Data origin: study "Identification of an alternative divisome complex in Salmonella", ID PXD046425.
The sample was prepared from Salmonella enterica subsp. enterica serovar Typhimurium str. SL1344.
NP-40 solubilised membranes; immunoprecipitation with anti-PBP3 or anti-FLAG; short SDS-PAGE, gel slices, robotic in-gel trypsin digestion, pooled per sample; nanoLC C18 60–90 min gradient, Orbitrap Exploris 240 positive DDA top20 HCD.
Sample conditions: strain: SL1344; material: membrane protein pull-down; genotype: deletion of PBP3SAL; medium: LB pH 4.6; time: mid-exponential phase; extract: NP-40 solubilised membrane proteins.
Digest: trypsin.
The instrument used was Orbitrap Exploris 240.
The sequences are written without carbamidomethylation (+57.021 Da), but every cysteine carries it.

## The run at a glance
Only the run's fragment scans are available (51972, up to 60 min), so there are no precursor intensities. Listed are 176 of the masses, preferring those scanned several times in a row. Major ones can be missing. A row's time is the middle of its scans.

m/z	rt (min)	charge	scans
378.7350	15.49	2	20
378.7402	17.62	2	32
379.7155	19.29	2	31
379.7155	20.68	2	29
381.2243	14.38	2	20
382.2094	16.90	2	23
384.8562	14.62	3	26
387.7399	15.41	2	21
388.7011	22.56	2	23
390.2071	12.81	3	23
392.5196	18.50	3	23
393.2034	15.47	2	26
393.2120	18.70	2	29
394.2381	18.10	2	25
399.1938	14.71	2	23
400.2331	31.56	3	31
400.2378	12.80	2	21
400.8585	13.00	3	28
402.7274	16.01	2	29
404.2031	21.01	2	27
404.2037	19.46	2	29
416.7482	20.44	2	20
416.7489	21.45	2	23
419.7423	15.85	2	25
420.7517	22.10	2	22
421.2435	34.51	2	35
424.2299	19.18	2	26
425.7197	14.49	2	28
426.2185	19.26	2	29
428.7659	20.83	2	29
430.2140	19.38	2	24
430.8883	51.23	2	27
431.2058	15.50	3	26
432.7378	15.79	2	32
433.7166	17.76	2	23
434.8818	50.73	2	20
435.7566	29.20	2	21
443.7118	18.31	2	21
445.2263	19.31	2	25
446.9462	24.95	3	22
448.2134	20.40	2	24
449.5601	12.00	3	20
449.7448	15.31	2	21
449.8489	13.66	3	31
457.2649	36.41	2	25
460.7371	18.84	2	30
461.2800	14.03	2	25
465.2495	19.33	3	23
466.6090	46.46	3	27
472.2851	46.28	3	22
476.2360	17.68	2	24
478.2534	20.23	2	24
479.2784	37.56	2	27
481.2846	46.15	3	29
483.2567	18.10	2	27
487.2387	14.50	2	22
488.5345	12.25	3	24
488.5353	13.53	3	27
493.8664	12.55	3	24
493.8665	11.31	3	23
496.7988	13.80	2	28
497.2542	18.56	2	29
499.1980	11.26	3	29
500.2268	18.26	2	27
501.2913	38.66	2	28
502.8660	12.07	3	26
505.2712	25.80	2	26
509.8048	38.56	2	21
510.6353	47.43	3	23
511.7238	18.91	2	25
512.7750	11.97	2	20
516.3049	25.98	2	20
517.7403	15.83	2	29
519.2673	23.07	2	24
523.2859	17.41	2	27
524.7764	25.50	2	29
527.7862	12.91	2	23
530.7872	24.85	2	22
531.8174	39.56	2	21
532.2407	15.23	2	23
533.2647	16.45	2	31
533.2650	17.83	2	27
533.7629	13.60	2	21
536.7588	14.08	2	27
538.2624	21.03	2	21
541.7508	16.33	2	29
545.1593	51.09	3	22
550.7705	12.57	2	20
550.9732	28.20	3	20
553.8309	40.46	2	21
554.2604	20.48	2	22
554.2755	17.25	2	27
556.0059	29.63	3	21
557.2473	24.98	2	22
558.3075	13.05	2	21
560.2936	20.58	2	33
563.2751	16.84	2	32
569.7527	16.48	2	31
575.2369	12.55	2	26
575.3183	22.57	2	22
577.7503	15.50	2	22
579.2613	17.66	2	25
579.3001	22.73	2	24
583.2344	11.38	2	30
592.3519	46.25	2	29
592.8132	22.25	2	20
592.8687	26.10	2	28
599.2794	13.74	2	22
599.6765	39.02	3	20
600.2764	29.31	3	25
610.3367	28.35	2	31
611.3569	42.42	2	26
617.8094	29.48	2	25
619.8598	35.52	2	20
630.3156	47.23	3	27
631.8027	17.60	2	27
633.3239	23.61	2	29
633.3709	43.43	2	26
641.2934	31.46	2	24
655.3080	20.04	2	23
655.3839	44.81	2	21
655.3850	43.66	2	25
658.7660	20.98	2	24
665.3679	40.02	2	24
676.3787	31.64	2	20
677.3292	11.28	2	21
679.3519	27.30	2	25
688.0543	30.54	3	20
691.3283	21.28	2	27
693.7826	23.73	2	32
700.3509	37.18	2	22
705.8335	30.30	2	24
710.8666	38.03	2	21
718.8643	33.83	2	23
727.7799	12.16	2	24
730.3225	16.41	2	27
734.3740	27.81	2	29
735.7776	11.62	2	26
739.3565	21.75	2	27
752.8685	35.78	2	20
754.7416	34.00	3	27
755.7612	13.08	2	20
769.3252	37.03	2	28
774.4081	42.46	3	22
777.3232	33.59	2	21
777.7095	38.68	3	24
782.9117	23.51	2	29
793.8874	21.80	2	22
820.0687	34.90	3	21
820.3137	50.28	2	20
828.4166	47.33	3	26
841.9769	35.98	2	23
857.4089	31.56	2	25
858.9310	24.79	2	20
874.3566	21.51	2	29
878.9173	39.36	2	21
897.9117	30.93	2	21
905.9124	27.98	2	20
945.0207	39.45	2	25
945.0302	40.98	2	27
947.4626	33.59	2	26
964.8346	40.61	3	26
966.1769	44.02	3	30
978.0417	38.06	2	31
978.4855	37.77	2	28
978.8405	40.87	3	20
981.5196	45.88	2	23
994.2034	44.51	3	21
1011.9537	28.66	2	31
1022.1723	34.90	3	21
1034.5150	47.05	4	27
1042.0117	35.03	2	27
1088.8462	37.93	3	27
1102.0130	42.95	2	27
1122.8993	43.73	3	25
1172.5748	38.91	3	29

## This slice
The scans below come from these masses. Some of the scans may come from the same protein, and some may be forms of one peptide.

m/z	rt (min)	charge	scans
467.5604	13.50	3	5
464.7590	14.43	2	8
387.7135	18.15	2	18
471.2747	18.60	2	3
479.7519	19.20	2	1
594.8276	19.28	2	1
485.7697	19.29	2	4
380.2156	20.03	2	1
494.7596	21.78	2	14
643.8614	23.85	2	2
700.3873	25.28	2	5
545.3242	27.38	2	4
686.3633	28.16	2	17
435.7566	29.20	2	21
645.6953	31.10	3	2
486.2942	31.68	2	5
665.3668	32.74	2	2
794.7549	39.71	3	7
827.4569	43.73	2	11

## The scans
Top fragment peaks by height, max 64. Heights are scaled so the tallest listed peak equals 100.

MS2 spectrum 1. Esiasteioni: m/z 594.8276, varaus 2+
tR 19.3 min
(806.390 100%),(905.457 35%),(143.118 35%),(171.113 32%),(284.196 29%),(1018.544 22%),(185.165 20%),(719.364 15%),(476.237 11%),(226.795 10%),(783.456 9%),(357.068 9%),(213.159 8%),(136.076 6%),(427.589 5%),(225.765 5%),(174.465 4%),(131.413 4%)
Fragment annotation: 476.24 y4, 719.36 y7 +SGV, 806.39 y8 +S, 905.46 y9 +V, 1018.54 y10 +L, 171.11 b2 +AV, 284.20 b3 +L, 143.12 a2, 185.17 int. VL-CO, 213.16 int. VL
Best match: AVLVSSGVEAEK
Conf.: 90%
Source protein: DNA-directed RNA polymerase subunit beta (rpoB, P06173)

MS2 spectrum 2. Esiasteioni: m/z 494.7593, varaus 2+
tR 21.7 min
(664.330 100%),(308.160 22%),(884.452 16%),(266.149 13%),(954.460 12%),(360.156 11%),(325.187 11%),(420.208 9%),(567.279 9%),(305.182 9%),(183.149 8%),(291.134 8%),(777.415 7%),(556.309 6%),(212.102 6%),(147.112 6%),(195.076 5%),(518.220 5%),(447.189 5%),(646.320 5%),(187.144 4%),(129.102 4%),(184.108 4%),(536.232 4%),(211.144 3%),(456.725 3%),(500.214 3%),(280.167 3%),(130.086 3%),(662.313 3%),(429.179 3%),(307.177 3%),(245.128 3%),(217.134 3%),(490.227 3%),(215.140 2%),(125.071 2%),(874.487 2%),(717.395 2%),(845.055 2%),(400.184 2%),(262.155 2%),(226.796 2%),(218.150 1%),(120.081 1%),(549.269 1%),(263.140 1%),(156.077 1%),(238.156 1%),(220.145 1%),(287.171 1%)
Fragment annotation: 147.11 y1 +K, 664.33 y6, 777.42 y7 +L, 212.10 b2 +NP, 325.19 b3 +L, 129.10 y1-H2O, 130.09 y1-NH3, 646.32 y6-H2O, 195.08 b2-NH3, 307.18 b3-H2O, 308.16 b3-NH3, 184.11 a2, 183.15 int. PL-CO, 211.14 int. PL
Best match: NPLGAELM(ox)K
Conf.: 55%

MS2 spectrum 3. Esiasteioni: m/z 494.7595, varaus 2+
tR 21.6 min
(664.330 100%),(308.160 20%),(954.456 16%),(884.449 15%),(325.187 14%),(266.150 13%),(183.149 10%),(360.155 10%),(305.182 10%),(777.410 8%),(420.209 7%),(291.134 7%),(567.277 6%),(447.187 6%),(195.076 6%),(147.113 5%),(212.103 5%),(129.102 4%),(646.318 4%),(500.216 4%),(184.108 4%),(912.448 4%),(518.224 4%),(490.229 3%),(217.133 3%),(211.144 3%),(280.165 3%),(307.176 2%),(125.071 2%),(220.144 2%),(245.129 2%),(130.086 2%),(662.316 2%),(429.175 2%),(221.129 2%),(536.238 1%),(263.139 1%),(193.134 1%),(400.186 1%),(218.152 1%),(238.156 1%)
Fragment annotation: 147.11 y1 +K, 664.33 y6, 777.41 y7 +L, 212.10 b2 +NP, 325.19 b3 +L, 129.10 y1-H2O, 130.09 y1-NH3, 646.32 y6-H2O, 195.08 b2-NH3, 307.18 b3-H2O, 308.16 b3-NH3, 184.11 a2, 183.15 int. PL-CO, 211.14 int. PL
Best match: NPLGAELM(ox)K
Conf.: 55%

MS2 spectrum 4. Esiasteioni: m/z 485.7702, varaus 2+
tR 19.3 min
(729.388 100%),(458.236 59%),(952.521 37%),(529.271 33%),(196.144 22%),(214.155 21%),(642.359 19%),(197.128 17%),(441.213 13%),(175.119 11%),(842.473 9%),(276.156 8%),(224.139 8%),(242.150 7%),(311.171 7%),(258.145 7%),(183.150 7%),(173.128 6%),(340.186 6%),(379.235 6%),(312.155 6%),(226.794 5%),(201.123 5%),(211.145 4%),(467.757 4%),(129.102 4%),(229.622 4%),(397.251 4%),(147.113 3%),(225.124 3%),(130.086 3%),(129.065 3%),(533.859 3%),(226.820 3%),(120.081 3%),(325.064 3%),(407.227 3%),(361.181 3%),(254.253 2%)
Fragment annotation: 175.12 y1 +R, 361.18 y3 +GE, 458.24 y4 +P, 229.62 y4^2+, 529.27 y5 +A, 642.36 y6 +L, 729.39 y7 +S, 842.47 y8 +L, 242.15 b2 +QL, 441.21 y4-NH3, 224.14 b2-H2O, 225.12 b2-NH3, 311.17 b3-H2O, 312.16 b3-NH3, 214.16 a2, 173.13 int. LS-CO, 201.12 int. LS
Best match: QLSLAPGER
Conf.: 99%
Source protein: Cell division protein FtsP (ftsP, P0A1C5)

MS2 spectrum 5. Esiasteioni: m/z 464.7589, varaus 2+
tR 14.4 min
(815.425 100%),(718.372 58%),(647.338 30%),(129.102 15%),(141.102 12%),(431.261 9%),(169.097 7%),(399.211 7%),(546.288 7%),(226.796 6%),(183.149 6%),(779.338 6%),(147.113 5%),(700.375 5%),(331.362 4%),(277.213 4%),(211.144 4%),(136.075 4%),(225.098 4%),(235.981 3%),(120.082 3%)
Fragment annotation: 147.11 y1 +K, 431.26 y4 +GQV, 546.29 y5 +D, 647.34 y6 +T, 718.37 y7 +A, 815.43 y8 +P, 211.14 b2 +LP, 129.10 y1-H2O, 399.21 y8-H2O^2+, 183.15 a2, 141.10 int. PA-CO, 169.10 int. PA
Best match: LPATDGQVK
Conf.: 99%
Source protein: Tol-Pal system protein TolB (tolB, Q8ZQT5)

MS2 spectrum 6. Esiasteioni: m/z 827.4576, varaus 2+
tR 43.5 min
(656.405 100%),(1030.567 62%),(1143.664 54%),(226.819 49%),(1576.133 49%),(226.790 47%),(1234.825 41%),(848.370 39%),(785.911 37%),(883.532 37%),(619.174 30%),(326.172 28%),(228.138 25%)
Fragment annotation: 656.41 y6, 883.53 y8 +NI, 1030.57 y9 +M(ox), 1143.66 y10 +L, 326.17 b3 +DPL
Best match: DPLNALM(ox)NIPAILSR
Conf.: 90%
Source protein: NADH-quinone oxidoreductase subunit L (G1W92_10545, A0A719D772)

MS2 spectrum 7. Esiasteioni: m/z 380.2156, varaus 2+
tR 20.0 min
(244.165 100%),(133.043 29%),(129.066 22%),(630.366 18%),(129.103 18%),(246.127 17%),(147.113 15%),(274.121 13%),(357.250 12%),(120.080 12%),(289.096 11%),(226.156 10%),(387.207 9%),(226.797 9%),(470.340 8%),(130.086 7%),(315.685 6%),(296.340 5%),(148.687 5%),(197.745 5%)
Fragment annotation: none made
Best match: no peptide assigned

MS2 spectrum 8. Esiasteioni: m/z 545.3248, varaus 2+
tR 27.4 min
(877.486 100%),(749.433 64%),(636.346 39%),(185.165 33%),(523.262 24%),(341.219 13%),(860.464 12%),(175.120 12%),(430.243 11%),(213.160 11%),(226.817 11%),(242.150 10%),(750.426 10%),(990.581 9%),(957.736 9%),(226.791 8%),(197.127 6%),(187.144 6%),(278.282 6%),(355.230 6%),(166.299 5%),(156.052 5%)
Fragment annotation: 175.12 y1 +R, 523.26 y4 +NAY, 636.35 y5 +I, 749.43 y6 +L, 877.49 y7 +Q, 990.58 y8 +L, 213.16 b2 +VL, 341.22 b3 +Q, 860.46 y7-NH3, 185.17 a2, 242.15 int. LQ
Best match: VLQLINAYR
Conf.: 99%
Source protein: 2-oxoglutarate dehydrogenase E1 component (sucA, A0A718V9Z5)

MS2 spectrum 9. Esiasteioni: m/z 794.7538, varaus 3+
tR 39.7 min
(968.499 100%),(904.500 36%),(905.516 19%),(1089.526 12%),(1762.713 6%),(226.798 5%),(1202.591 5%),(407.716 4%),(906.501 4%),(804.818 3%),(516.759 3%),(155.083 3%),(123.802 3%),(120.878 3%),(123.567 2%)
Fragment annotation: 407.72 y8^2+, 968.50 y10 +PG, 1089.53 b11, 1202.59 b12 +L, 904.50 y10-CH4SO, 155.08 int. PG
Best match: LAENVSM(ox)TVAGLLVPGPLM(ox)GGPAR
Conf.: 60%
Source protein: Cell division protein FtsP (ftsP, P0A1C5), if the peptide is right

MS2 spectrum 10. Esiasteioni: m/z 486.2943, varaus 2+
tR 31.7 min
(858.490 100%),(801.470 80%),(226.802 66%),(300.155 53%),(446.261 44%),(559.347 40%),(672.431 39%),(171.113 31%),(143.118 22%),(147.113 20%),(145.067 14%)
Fragment annotation: 147.11 y1 +K, 446.26 y4 +DAL, 559.35 y5 +L, 672.43 y6 +L, 801.47 y7 +E, 858.49 y8 +G, 171.11 b2 +LG, 300.16 b3 +E, 143.12 a2
Best match: LGELLDALK
Conf.: 99%
Source protein: 2-oxoglutarate dehydrogenase E1 component (sucA, A0A718V9Z5)

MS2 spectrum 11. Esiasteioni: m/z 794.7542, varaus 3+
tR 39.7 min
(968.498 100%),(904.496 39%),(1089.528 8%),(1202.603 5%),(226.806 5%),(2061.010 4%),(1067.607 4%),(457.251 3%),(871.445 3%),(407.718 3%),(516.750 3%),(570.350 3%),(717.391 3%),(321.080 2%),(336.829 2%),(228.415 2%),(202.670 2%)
Fragment annotation: 457.25 y5, 407.72 y8^2+ +PLM(ox), 871.45 y9 +G, 968.50 y10 +P, 1089.53 b11, 1202.60 b12 +L, 904.50 y10-CH4SO
Best match: LAENVSM(ox)TVAGLLVPGPLM(ox)GGPAR
Conf.: 90%
Source protein: Cell division protein FtsP (ftsP, P0A1C5)

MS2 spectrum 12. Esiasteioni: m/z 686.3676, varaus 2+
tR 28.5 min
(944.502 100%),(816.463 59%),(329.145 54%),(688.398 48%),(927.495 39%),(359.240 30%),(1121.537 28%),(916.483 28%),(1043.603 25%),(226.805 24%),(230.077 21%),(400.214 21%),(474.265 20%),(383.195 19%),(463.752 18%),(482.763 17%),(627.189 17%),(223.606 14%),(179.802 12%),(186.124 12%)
Fragment annotation: 359.24 y3 +ALR, 474.27 y4 +D, 688.40 y6 +TL, 816.46 y7 +Q, 944.50 y8 +Q, 1043.60 y9 +V, 329.15 b3 +VDN, 400.21 y7-NH3^2+, 927.50 y8-NH3, 463.75 y8-H2O^2+, 230.08 int. DN
Best match: VDNVQQTLDALR
Conf.: 99%
Source protein: Peptidoglycan D,D-transpeptidase MrdA (pbpA, A0A4S3IJS1)

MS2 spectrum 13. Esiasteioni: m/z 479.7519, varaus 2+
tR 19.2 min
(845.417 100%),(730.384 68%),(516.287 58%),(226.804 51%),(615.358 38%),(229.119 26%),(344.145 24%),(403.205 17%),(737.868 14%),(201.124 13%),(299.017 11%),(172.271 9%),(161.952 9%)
Fragment annotation: 403.21 y3 +NNR, 516.29 y4 +L, 615.36 y5 +V, 730.38 y6 +D, 845.42 y7 +D, 229.12 b2 +LD, 344.15 b3 +D, 201.12 a2
Best match: LDDVLNNR
Conf.: 99%
Source protein: Aerobic C4-dicarboxylate transport protein (dctA, P50334)

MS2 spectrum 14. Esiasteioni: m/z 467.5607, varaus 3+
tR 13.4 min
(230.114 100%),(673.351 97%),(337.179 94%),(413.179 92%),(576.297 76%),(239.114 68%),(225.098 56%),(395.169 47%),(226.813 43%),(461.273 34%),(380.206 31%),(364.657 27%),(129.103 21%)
Fragment annotation: 461.27 y4, 576.30 y5 +D, 673.35 y6 +P, 337.18 y6^2+, 225.10 b2 +HS, 413.18 b4 +ST, 129.10 y1-H2O, 395.17 b4-H2O
Best match: HSSTISDPDTNVK
Conf.: 90%
Source protein: 2-oxoglutarate dehydrogenase E1 component (sucA, A0A718V9Z5)

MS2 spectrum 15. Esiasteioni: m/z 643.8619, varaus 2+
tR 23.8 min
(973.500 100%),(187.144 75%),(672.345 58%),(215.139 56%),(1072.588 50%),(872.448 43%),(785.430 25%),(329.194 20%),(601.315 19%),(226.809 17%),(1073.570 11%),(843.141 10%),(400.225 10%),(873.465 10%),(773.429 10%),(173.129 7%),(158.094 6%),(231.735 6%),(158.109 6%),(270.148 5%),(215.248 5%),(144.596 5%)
Fragment annotation: 329.19 y3 +PGR, 400.23 y4 +A, 601.32 y6 +NS, 672.35 y7 +A, 785.43 y8 +L, 872.45 y9 +S, 973.50 y10 +T, 1072.59 y11 +V, 215.14 b2 +TL, 158.09 y1-NH3, 187.14 a2
Best match: TLVTSLANSAPGR
Conf.: 45%
Close rivals: TLVTSIANSAPGR (45%)
Source protein: NADH-quinone oxidoreductase subunit L (G1W92_10545, A0A719D772)

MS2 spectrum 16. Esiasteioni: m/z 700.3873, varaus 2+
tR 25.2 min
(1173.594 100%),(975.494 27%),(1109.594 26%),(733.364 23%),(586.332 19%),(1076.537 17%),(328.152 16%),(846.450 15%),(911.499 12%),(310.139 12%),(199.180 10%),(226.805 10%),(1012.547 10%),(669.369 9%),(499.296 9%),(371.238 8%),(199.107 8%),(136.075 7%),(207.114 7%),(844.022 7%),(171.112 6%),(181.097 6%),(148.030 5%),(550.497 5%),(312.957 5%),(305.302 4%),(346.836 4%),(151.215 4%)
Fragment annotation: 371.24 y3 +PVR, 499.30 y5 +GA, 586.33 y6 +S, 733.36 y7 +M(ox), 846.45 y8 +I, 975.49 y9 +E, 1076.54 y10 +T, 1173.59 y11 +P, 669.37 y7-CH4SO, 911.50 y9-CH4SO, 1012.55 y10-CH4SO, 1109.59 y11-CH4SO, 199.18 a2, 171.11 int. PT-CO, 181.10 int. PT-H2O, 199.11 int. PT, 310.14 int. PTE-H2O, 328.15 int. PTE
Best match: LLPTEIM(ox)SGAPVR
Conf.: 99%
Source protein: Cell division protein FtsP (ftsP, P0A1C5)

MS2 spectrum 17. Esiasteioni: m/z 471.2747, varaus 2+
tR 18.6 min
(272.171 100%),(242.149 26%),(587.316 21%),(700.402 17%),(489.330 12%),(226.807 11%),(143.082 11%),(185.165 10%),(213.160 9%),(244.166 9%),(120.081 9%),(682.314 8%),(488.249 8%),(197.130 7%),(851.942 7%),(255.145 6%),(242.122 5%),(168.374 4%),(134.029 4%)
Fragment annotation: 272.17 y2 +PR, 488.25 y4 +TD, 587.32 y5 +V, 700.40 y6 +I, 143.08 b2 +AA, 242.15 b3 +V, 255.15 y2-NH3, 185.17 int. VI-CO, 213.16 int. VI
Best match: AAVIVTDPR
Conf.: 99%
Source protein: Peptidoglycan D,D-transpeptidase MrdA (pbpA, A0A4S3IJS1)

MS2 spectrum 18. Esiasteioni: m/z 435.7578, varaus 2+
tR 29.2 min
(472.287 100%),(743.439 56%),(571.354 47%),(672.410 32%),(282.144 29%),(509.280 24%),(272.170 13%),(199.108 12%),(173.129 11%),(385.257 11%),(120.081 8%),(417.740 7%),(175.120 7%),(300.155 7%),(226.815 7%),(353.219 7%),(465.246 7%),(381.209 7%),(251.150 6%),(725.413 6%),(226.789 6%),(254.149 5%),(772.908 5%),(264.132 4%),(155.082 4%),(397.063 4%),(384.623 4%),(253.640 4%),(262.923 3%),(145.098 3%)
Fragment annotation: 175.12 y1 +R, 385.26 y3 +PL, 472.29 y4 +S, 672.41 y6 +LS, 199.11 b2 +TP, 381.21 b4-H2O
Best match: TPLSSPLR
Conf.: 60%
Source protein: Bifunctional glutamine synthetase adenylyltransferase/adenylyl-removing enzyme (glnE, A0A7T8JAC1), if the peptide is right

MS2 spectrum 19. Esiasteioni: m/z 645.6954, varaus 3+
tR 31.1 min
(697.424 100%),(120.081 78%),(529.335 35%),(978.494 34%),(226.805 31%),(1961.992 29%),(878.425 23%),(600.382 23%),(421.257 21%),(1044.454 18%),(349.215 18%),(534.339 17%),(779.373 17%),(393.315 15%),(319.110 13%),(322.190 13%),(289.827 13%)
Fragment annotation: 529.34 y5, 600.38 y6 +A, 697.42 y7 +P, 349.22 y7^2+, 322.19 b3 +ALH, 421.26 b4 +V, 534.34 b5 +I, 978.49 b10, 120.08 F immonium
Best match: ALHVISGDQGFLPAPVSVK
Conf.: 90%
Source protein: Cell division protein FtsP (ftsP, P0A1C5)

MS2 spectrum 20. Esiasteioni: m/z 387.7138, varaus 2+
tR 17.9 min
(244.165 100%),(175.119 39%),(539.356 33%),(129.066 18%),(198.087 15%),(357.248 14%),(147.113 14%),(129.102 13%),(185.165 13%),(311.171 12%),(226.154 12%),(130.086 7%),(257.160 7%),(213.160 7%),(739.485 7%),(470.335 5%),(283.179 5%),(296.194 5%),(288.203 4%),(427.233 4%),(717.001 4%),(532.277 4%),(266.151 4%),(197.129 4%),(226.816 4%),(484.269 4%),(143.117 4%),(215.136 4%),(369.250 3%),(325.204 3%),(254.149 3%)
Fragment annotation: none made
Best match: not identified

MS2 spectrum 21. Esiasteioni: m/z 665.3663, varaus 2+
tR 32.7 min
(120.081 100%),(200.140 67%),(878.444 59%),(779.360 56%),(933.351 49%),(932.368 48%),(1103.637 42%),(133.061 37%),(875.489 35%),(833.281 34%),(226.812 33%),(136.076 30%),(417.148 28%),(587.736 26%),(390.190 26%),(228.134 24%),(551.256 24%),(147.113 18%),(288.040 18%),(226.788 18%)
Fragment annotation: none made
Best match: unidentified

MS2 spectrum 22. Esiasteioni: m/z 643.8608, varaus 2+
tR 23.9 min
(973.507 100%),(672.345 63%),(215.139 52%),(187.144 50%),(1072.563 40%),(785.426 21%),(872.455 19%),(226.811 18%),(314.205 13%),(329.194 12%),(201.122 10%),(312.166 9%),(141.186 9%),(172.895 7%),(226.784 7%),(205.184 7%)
Fragment annotation: 329.19 y3 +PGR, 672.35 y7, 785.43 y8 +L, 872.46 y9 +S, 973.51 y10 +T, 1072.56 y11 +V, 215.14 b2 +TL, 314.21 b3 +V, 312.17 y3-NH3, 187.14 a2, 201.12 int. VT
Best match: TLVTSLANSAPGR
Conf.: 50%
Close rivals: TLVTSIANSAPGR (50%)
Source protein: NADH-quinone oxidoreductase subunit L (G1W92_10545, A0A719D772)

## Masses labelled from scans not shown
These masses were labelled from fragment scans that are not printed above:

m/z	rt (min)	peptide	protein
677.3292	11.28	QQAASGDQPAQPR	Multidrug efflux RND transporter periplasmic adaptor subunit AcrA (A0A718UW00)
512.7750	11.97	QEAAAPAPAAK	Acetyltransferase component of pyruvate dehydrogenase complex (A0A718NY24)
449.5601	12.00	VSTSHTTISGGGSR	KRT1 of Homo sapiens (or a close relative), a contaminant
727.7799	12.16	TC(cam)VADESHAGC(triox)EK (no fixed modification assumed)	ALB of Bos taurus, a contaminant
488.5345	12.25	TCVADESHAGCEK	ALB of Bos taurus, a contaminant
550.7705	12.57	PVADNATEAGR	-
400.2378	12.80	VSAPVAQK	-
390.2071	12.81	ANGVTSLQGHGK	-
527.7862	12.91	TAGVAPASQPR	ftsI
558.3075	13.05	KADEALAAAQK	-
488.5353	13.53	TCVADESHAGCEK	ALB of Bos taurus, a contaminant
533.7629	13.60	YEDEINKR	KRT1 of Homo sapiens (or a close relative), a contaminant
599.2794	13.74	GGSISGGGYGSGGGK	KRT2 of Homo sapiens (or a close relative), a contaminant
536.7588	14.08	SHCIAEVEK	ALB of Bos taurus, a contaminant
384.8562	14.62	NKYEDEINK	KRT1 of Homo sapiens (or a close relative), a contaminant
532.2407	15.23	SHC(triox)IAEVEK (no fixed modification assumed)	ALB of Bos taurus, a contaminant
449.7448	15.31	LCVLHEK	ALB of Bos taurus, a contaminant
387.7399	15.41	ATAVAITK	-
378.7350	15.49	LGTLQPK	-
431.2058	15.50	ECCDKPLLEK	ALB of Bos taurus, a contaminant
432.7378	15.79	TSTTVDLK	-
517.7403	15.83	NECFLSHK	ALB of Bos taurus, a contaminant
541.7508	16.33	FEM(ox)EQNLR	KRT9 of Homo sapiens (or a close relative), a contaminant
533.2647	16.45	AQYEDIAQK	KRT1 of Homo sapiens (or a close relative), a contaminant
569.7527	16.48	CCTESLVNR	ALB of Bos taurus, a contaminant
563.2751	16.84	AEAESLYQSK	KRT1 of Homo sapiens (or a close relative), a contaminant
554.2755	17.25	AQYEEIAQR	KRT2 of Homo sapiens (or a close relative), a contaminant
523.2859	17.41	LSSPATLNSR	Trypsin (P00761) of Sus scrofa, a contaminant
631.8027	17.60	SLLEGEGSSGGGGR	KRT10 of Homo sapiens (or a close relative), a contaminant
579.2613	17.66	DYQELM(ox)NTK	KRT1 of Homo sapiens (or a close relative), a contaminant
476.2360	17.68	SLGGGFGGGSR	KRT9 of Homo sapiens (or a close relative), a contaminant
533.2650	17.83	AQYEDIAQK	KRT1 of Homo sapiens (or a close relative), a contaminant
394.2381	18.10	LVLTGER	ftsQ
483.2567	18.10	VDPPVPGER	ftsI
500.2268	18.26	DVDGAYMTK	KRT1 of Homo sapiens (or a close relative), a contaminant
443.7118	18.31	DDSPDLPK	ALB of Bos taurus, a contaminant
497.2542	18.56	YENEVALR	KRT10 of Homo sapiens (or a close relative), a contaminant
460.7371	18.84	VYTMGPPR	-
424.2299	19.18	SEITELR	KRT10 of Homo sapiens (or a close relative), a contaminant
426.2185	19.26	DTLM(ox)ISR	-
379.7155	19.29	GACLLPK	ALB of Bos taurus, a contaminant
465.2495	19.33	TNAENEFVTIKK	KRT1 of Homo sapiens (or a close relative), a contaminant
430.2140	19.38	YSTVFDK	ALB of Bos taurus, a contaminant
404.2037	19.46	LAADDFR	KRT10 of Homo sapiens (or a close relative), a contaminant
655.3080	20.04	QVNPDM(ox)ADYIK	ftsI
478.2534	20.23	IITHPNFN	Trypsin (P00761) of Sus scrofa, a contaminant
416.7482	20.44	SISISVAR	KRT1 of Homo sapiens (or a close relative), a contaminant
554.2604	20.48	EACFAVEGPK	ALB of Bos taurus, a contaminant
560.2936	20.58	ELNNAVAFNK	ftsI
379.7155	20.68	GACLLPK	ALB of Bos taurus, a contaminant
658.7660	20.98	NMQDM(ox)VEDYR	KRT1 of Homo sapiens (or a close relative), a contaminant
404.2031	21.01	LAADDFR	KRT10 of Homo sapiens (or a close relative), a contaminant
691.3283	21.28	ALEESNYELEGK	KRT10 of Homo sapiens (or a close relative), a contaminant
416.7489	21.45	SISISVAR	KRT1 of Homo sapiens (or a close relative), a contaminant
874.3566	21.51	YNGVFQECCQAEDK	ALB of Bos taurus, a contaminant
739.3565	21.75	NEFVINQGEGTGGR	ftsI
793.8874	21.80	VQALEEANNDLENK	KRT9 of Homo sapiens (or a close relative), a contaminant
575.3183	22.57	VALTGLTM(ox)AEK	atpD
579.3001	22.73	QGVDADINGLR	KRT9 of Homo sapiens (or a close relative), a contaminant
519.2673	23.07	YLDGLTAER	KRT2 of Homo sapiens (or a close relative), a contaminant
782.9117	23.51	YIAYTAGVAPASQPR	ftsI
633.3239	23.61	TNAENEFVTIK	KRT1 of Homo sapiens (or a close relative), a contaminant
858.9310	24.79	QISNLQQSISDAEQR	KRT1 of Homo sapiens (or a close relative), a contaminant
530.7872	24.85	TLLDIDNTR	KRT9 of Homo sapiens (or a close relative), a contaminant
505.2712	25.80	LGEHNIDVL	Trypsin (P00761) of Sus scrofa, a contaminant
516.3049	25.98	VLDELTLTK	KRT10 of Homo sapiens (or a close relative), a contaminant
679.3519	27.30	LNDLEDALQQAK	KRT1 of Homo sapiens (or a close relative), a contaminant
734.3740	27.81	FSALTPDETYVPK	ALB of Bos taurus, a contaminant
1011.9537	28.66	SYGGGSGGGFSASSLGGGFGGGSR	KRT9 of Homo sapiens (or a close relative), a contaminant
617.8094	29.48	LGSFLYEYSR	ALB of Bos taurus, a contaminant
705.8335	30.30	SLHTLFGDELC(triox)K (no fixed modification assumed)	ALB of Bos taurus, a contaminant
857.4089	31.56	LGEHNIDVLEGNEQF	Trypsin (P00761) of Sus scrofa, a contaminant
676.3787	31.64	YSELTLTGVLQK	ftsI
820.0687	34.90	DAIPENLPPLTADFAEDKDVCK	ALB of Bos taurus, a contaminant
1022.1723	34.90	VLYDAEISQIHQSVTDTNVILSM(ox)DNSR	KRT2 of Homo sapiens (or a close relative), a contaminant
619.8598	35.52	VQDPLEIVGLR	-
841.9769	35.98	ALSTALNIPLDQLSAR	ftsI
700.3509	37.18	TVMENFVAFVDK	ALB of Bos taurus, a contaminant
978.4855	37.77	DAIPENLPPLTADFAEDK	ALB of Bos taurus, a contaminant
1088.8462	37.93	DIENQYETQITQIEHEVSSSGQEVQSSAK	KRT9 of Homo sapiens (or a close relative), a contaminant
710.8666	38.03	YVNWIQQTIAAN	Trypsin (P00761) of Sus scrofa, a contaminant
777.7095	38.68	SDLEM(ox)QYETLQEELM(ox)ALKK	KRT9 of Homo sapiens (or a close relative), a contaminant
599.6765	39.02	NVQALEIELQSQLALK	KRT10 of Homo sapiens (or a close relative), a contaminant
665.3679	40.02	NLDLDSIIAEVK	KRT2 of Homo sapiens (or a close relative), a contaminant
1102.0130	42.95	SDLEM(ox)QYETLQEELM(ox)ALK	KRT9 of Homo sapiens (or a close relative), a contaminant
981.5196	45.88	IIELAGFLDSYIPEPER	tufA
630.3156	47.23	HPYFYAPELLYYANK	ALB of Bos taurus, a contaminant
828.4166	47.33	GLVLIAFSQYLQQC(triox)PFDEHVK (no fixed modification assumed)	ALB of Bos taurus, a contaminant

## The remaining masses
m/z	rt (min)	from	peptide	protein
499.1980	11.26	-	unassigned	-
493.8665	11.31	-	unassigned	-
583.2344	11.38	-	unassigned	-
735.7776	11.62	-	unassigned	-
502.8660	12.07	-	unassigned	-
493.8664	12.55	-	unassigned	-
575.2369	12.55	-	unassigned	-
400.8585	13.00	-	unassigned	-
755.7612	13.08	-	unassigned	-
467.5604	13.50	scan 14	HSSTISDPDTNVK	sucA
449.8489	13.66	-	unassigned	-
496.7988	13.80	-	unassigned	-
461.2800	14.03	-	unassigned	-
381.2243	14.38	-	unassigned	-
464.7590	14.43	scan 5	LPATDGQVK	tolB
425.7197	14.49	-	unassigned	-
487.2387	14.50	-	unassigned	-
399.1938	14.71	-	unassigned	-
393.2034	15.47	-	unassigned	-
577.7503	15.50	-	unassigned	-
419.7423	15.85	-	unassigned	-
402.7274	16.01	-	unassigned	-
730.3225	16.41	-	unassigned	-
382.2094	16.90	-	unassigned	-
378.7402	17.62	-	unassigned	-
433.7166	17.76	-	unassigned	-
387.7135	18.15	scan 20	unassigned	-
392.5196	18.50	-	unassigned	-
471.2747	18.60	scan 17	AAVIVTDPR	pbpA
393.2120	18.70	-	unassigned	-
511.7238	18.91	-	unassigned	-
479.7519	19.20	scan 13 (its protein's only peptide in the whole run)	LDDVLNNR	dctA (rests on one peptide)
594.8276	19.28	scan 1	AVLVSSGVEAEK	rpoB
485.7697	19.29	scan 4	QLSLAPGER	ftsP
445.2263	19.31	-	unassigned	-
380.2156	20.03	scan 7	unassigned	-
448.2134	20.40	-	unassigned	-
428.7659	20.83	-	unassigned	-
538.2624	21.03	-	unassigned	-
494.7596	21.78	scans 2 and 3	NPLGAELM(ox)K (uncertain)	-
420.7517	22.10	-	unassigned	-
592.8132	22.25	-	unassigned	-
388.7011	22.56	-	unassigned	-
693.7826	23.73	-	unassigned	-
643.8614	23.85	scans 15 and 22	TLVTSLANSAPGR (I or L uncertain)	NADH-quinone oxidoreductase subunit L (A0A719D772)
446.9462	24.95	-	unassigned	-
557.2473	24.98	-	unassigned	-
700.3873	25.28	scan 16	LLPTEIM(ox)SGAPVR	ftsP
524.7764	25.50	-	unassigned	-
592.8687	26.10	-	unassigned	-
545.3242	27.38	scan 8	VLQLINAYR	sucA
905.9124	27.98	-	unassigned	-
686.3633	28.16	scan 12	VDNVQQTLDALR	pbpA
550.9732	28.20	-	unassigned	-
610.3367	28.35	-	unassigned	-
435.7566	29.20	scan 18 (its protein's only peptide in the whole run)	TPLSSPLR (uncertain)	glnE, if the peptide is right (rests on one peptide)
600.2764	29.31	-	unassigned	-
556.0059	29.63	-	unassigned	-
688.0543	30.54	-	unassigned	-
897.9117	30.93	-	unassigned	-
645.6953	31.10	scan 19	ALHVISGDQGFLPAPVSVK	ftsP
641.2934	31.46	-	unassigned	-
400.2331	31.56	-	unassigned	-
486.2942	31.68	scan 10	LGELLDALK	sucA
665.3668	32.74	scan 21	unassigned	-
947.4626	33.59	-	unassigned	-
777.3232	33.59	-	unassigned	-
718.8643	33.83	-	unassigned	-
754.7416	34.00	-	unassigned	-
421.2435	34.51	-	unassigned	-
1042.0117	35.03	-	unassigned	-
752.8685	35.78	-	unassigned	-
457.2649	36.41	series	likely an ethoxylated polymer, in a series with steps of C2H4O	-
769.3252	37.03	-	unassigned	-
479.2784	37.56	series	likely an ethoxylated polymer, in a series with steps of C2H4O	-
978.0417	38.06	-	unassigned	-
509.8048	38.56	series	likely an ethoxylated polymer, in a series with steps of C2H4O	-
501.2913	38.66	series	likely an ethoxylated polymer, in a series with steps of C2H4O	-
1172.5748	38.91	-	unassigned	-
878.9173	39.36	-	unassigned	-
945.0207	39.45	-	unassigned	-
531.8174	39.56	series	likely an ethoxylated polymer, in a series with steps of C2H4O	-
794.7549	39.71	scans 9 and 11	LAENVSM(ox)TVAGLLVPGPLM(ox)GGPAR	ftsP
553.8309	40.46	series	likely an ethoxylated polymer, in a series with steps of C2H4O	-
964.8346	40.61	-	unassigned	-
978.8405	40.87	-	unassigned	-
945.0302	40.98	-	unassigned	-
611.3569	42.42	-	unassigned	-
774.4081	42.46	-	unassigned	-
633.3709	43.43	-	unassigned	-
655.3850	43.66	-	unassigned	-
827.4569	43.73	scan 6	DPLNALM(ox)NIPAILSR	NADH-quinone oxidoreductase subunit L (A0A719D772)
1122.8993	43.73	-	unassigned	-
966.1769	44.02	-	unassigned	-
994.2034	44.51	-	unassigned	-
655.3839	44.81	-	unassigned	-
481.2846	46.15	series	likely an ethoxylated polymer, in a series with steps of C2H4O	-
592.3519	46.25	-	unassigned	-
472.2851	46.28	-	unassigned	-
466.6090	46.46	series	likely an ethoxylated polymer, in a series with steps of C2H4O	-
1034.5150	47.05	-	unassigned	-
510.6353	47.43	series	likely an ethoxylated polymer, in a series with steps of C2H4O	-
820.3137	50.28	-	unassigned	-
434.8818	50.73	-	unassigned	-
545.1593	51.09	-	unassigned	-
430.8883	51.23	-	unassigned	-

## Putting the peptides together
- Scans 4, 11, 16 and 19: 4 peptides of Cell division protein FtsP (ftsP, P0A1C5). These scans cover residues 95-118, 251-278 and 340-352 of its 470 residues. Scan 9 may belong here too.
- Scans 6, 15 and 22: 2 peptides of NADH-quinone oxidoreductase subunit L (G1W92_10545, A0A719D772). These scans cover residues 517-529 and 563-577 of its 613 residues.
- Scans 8, 10 and 14: 3 peptides of 2-oxoglutarate dehydrogenase E1 component (sucA, A0A718V9Z5). These scans cover residues 76-88, 92-100 and 153-161 of its 933 residues.
- Scans 12 and 17: 2 peptides of Peptidoglycan D,D-transpeptidase MrdA (pbpA, A0A4S3IJS1). These scans cover residues 95-106 and 271-279 of its 633 residues.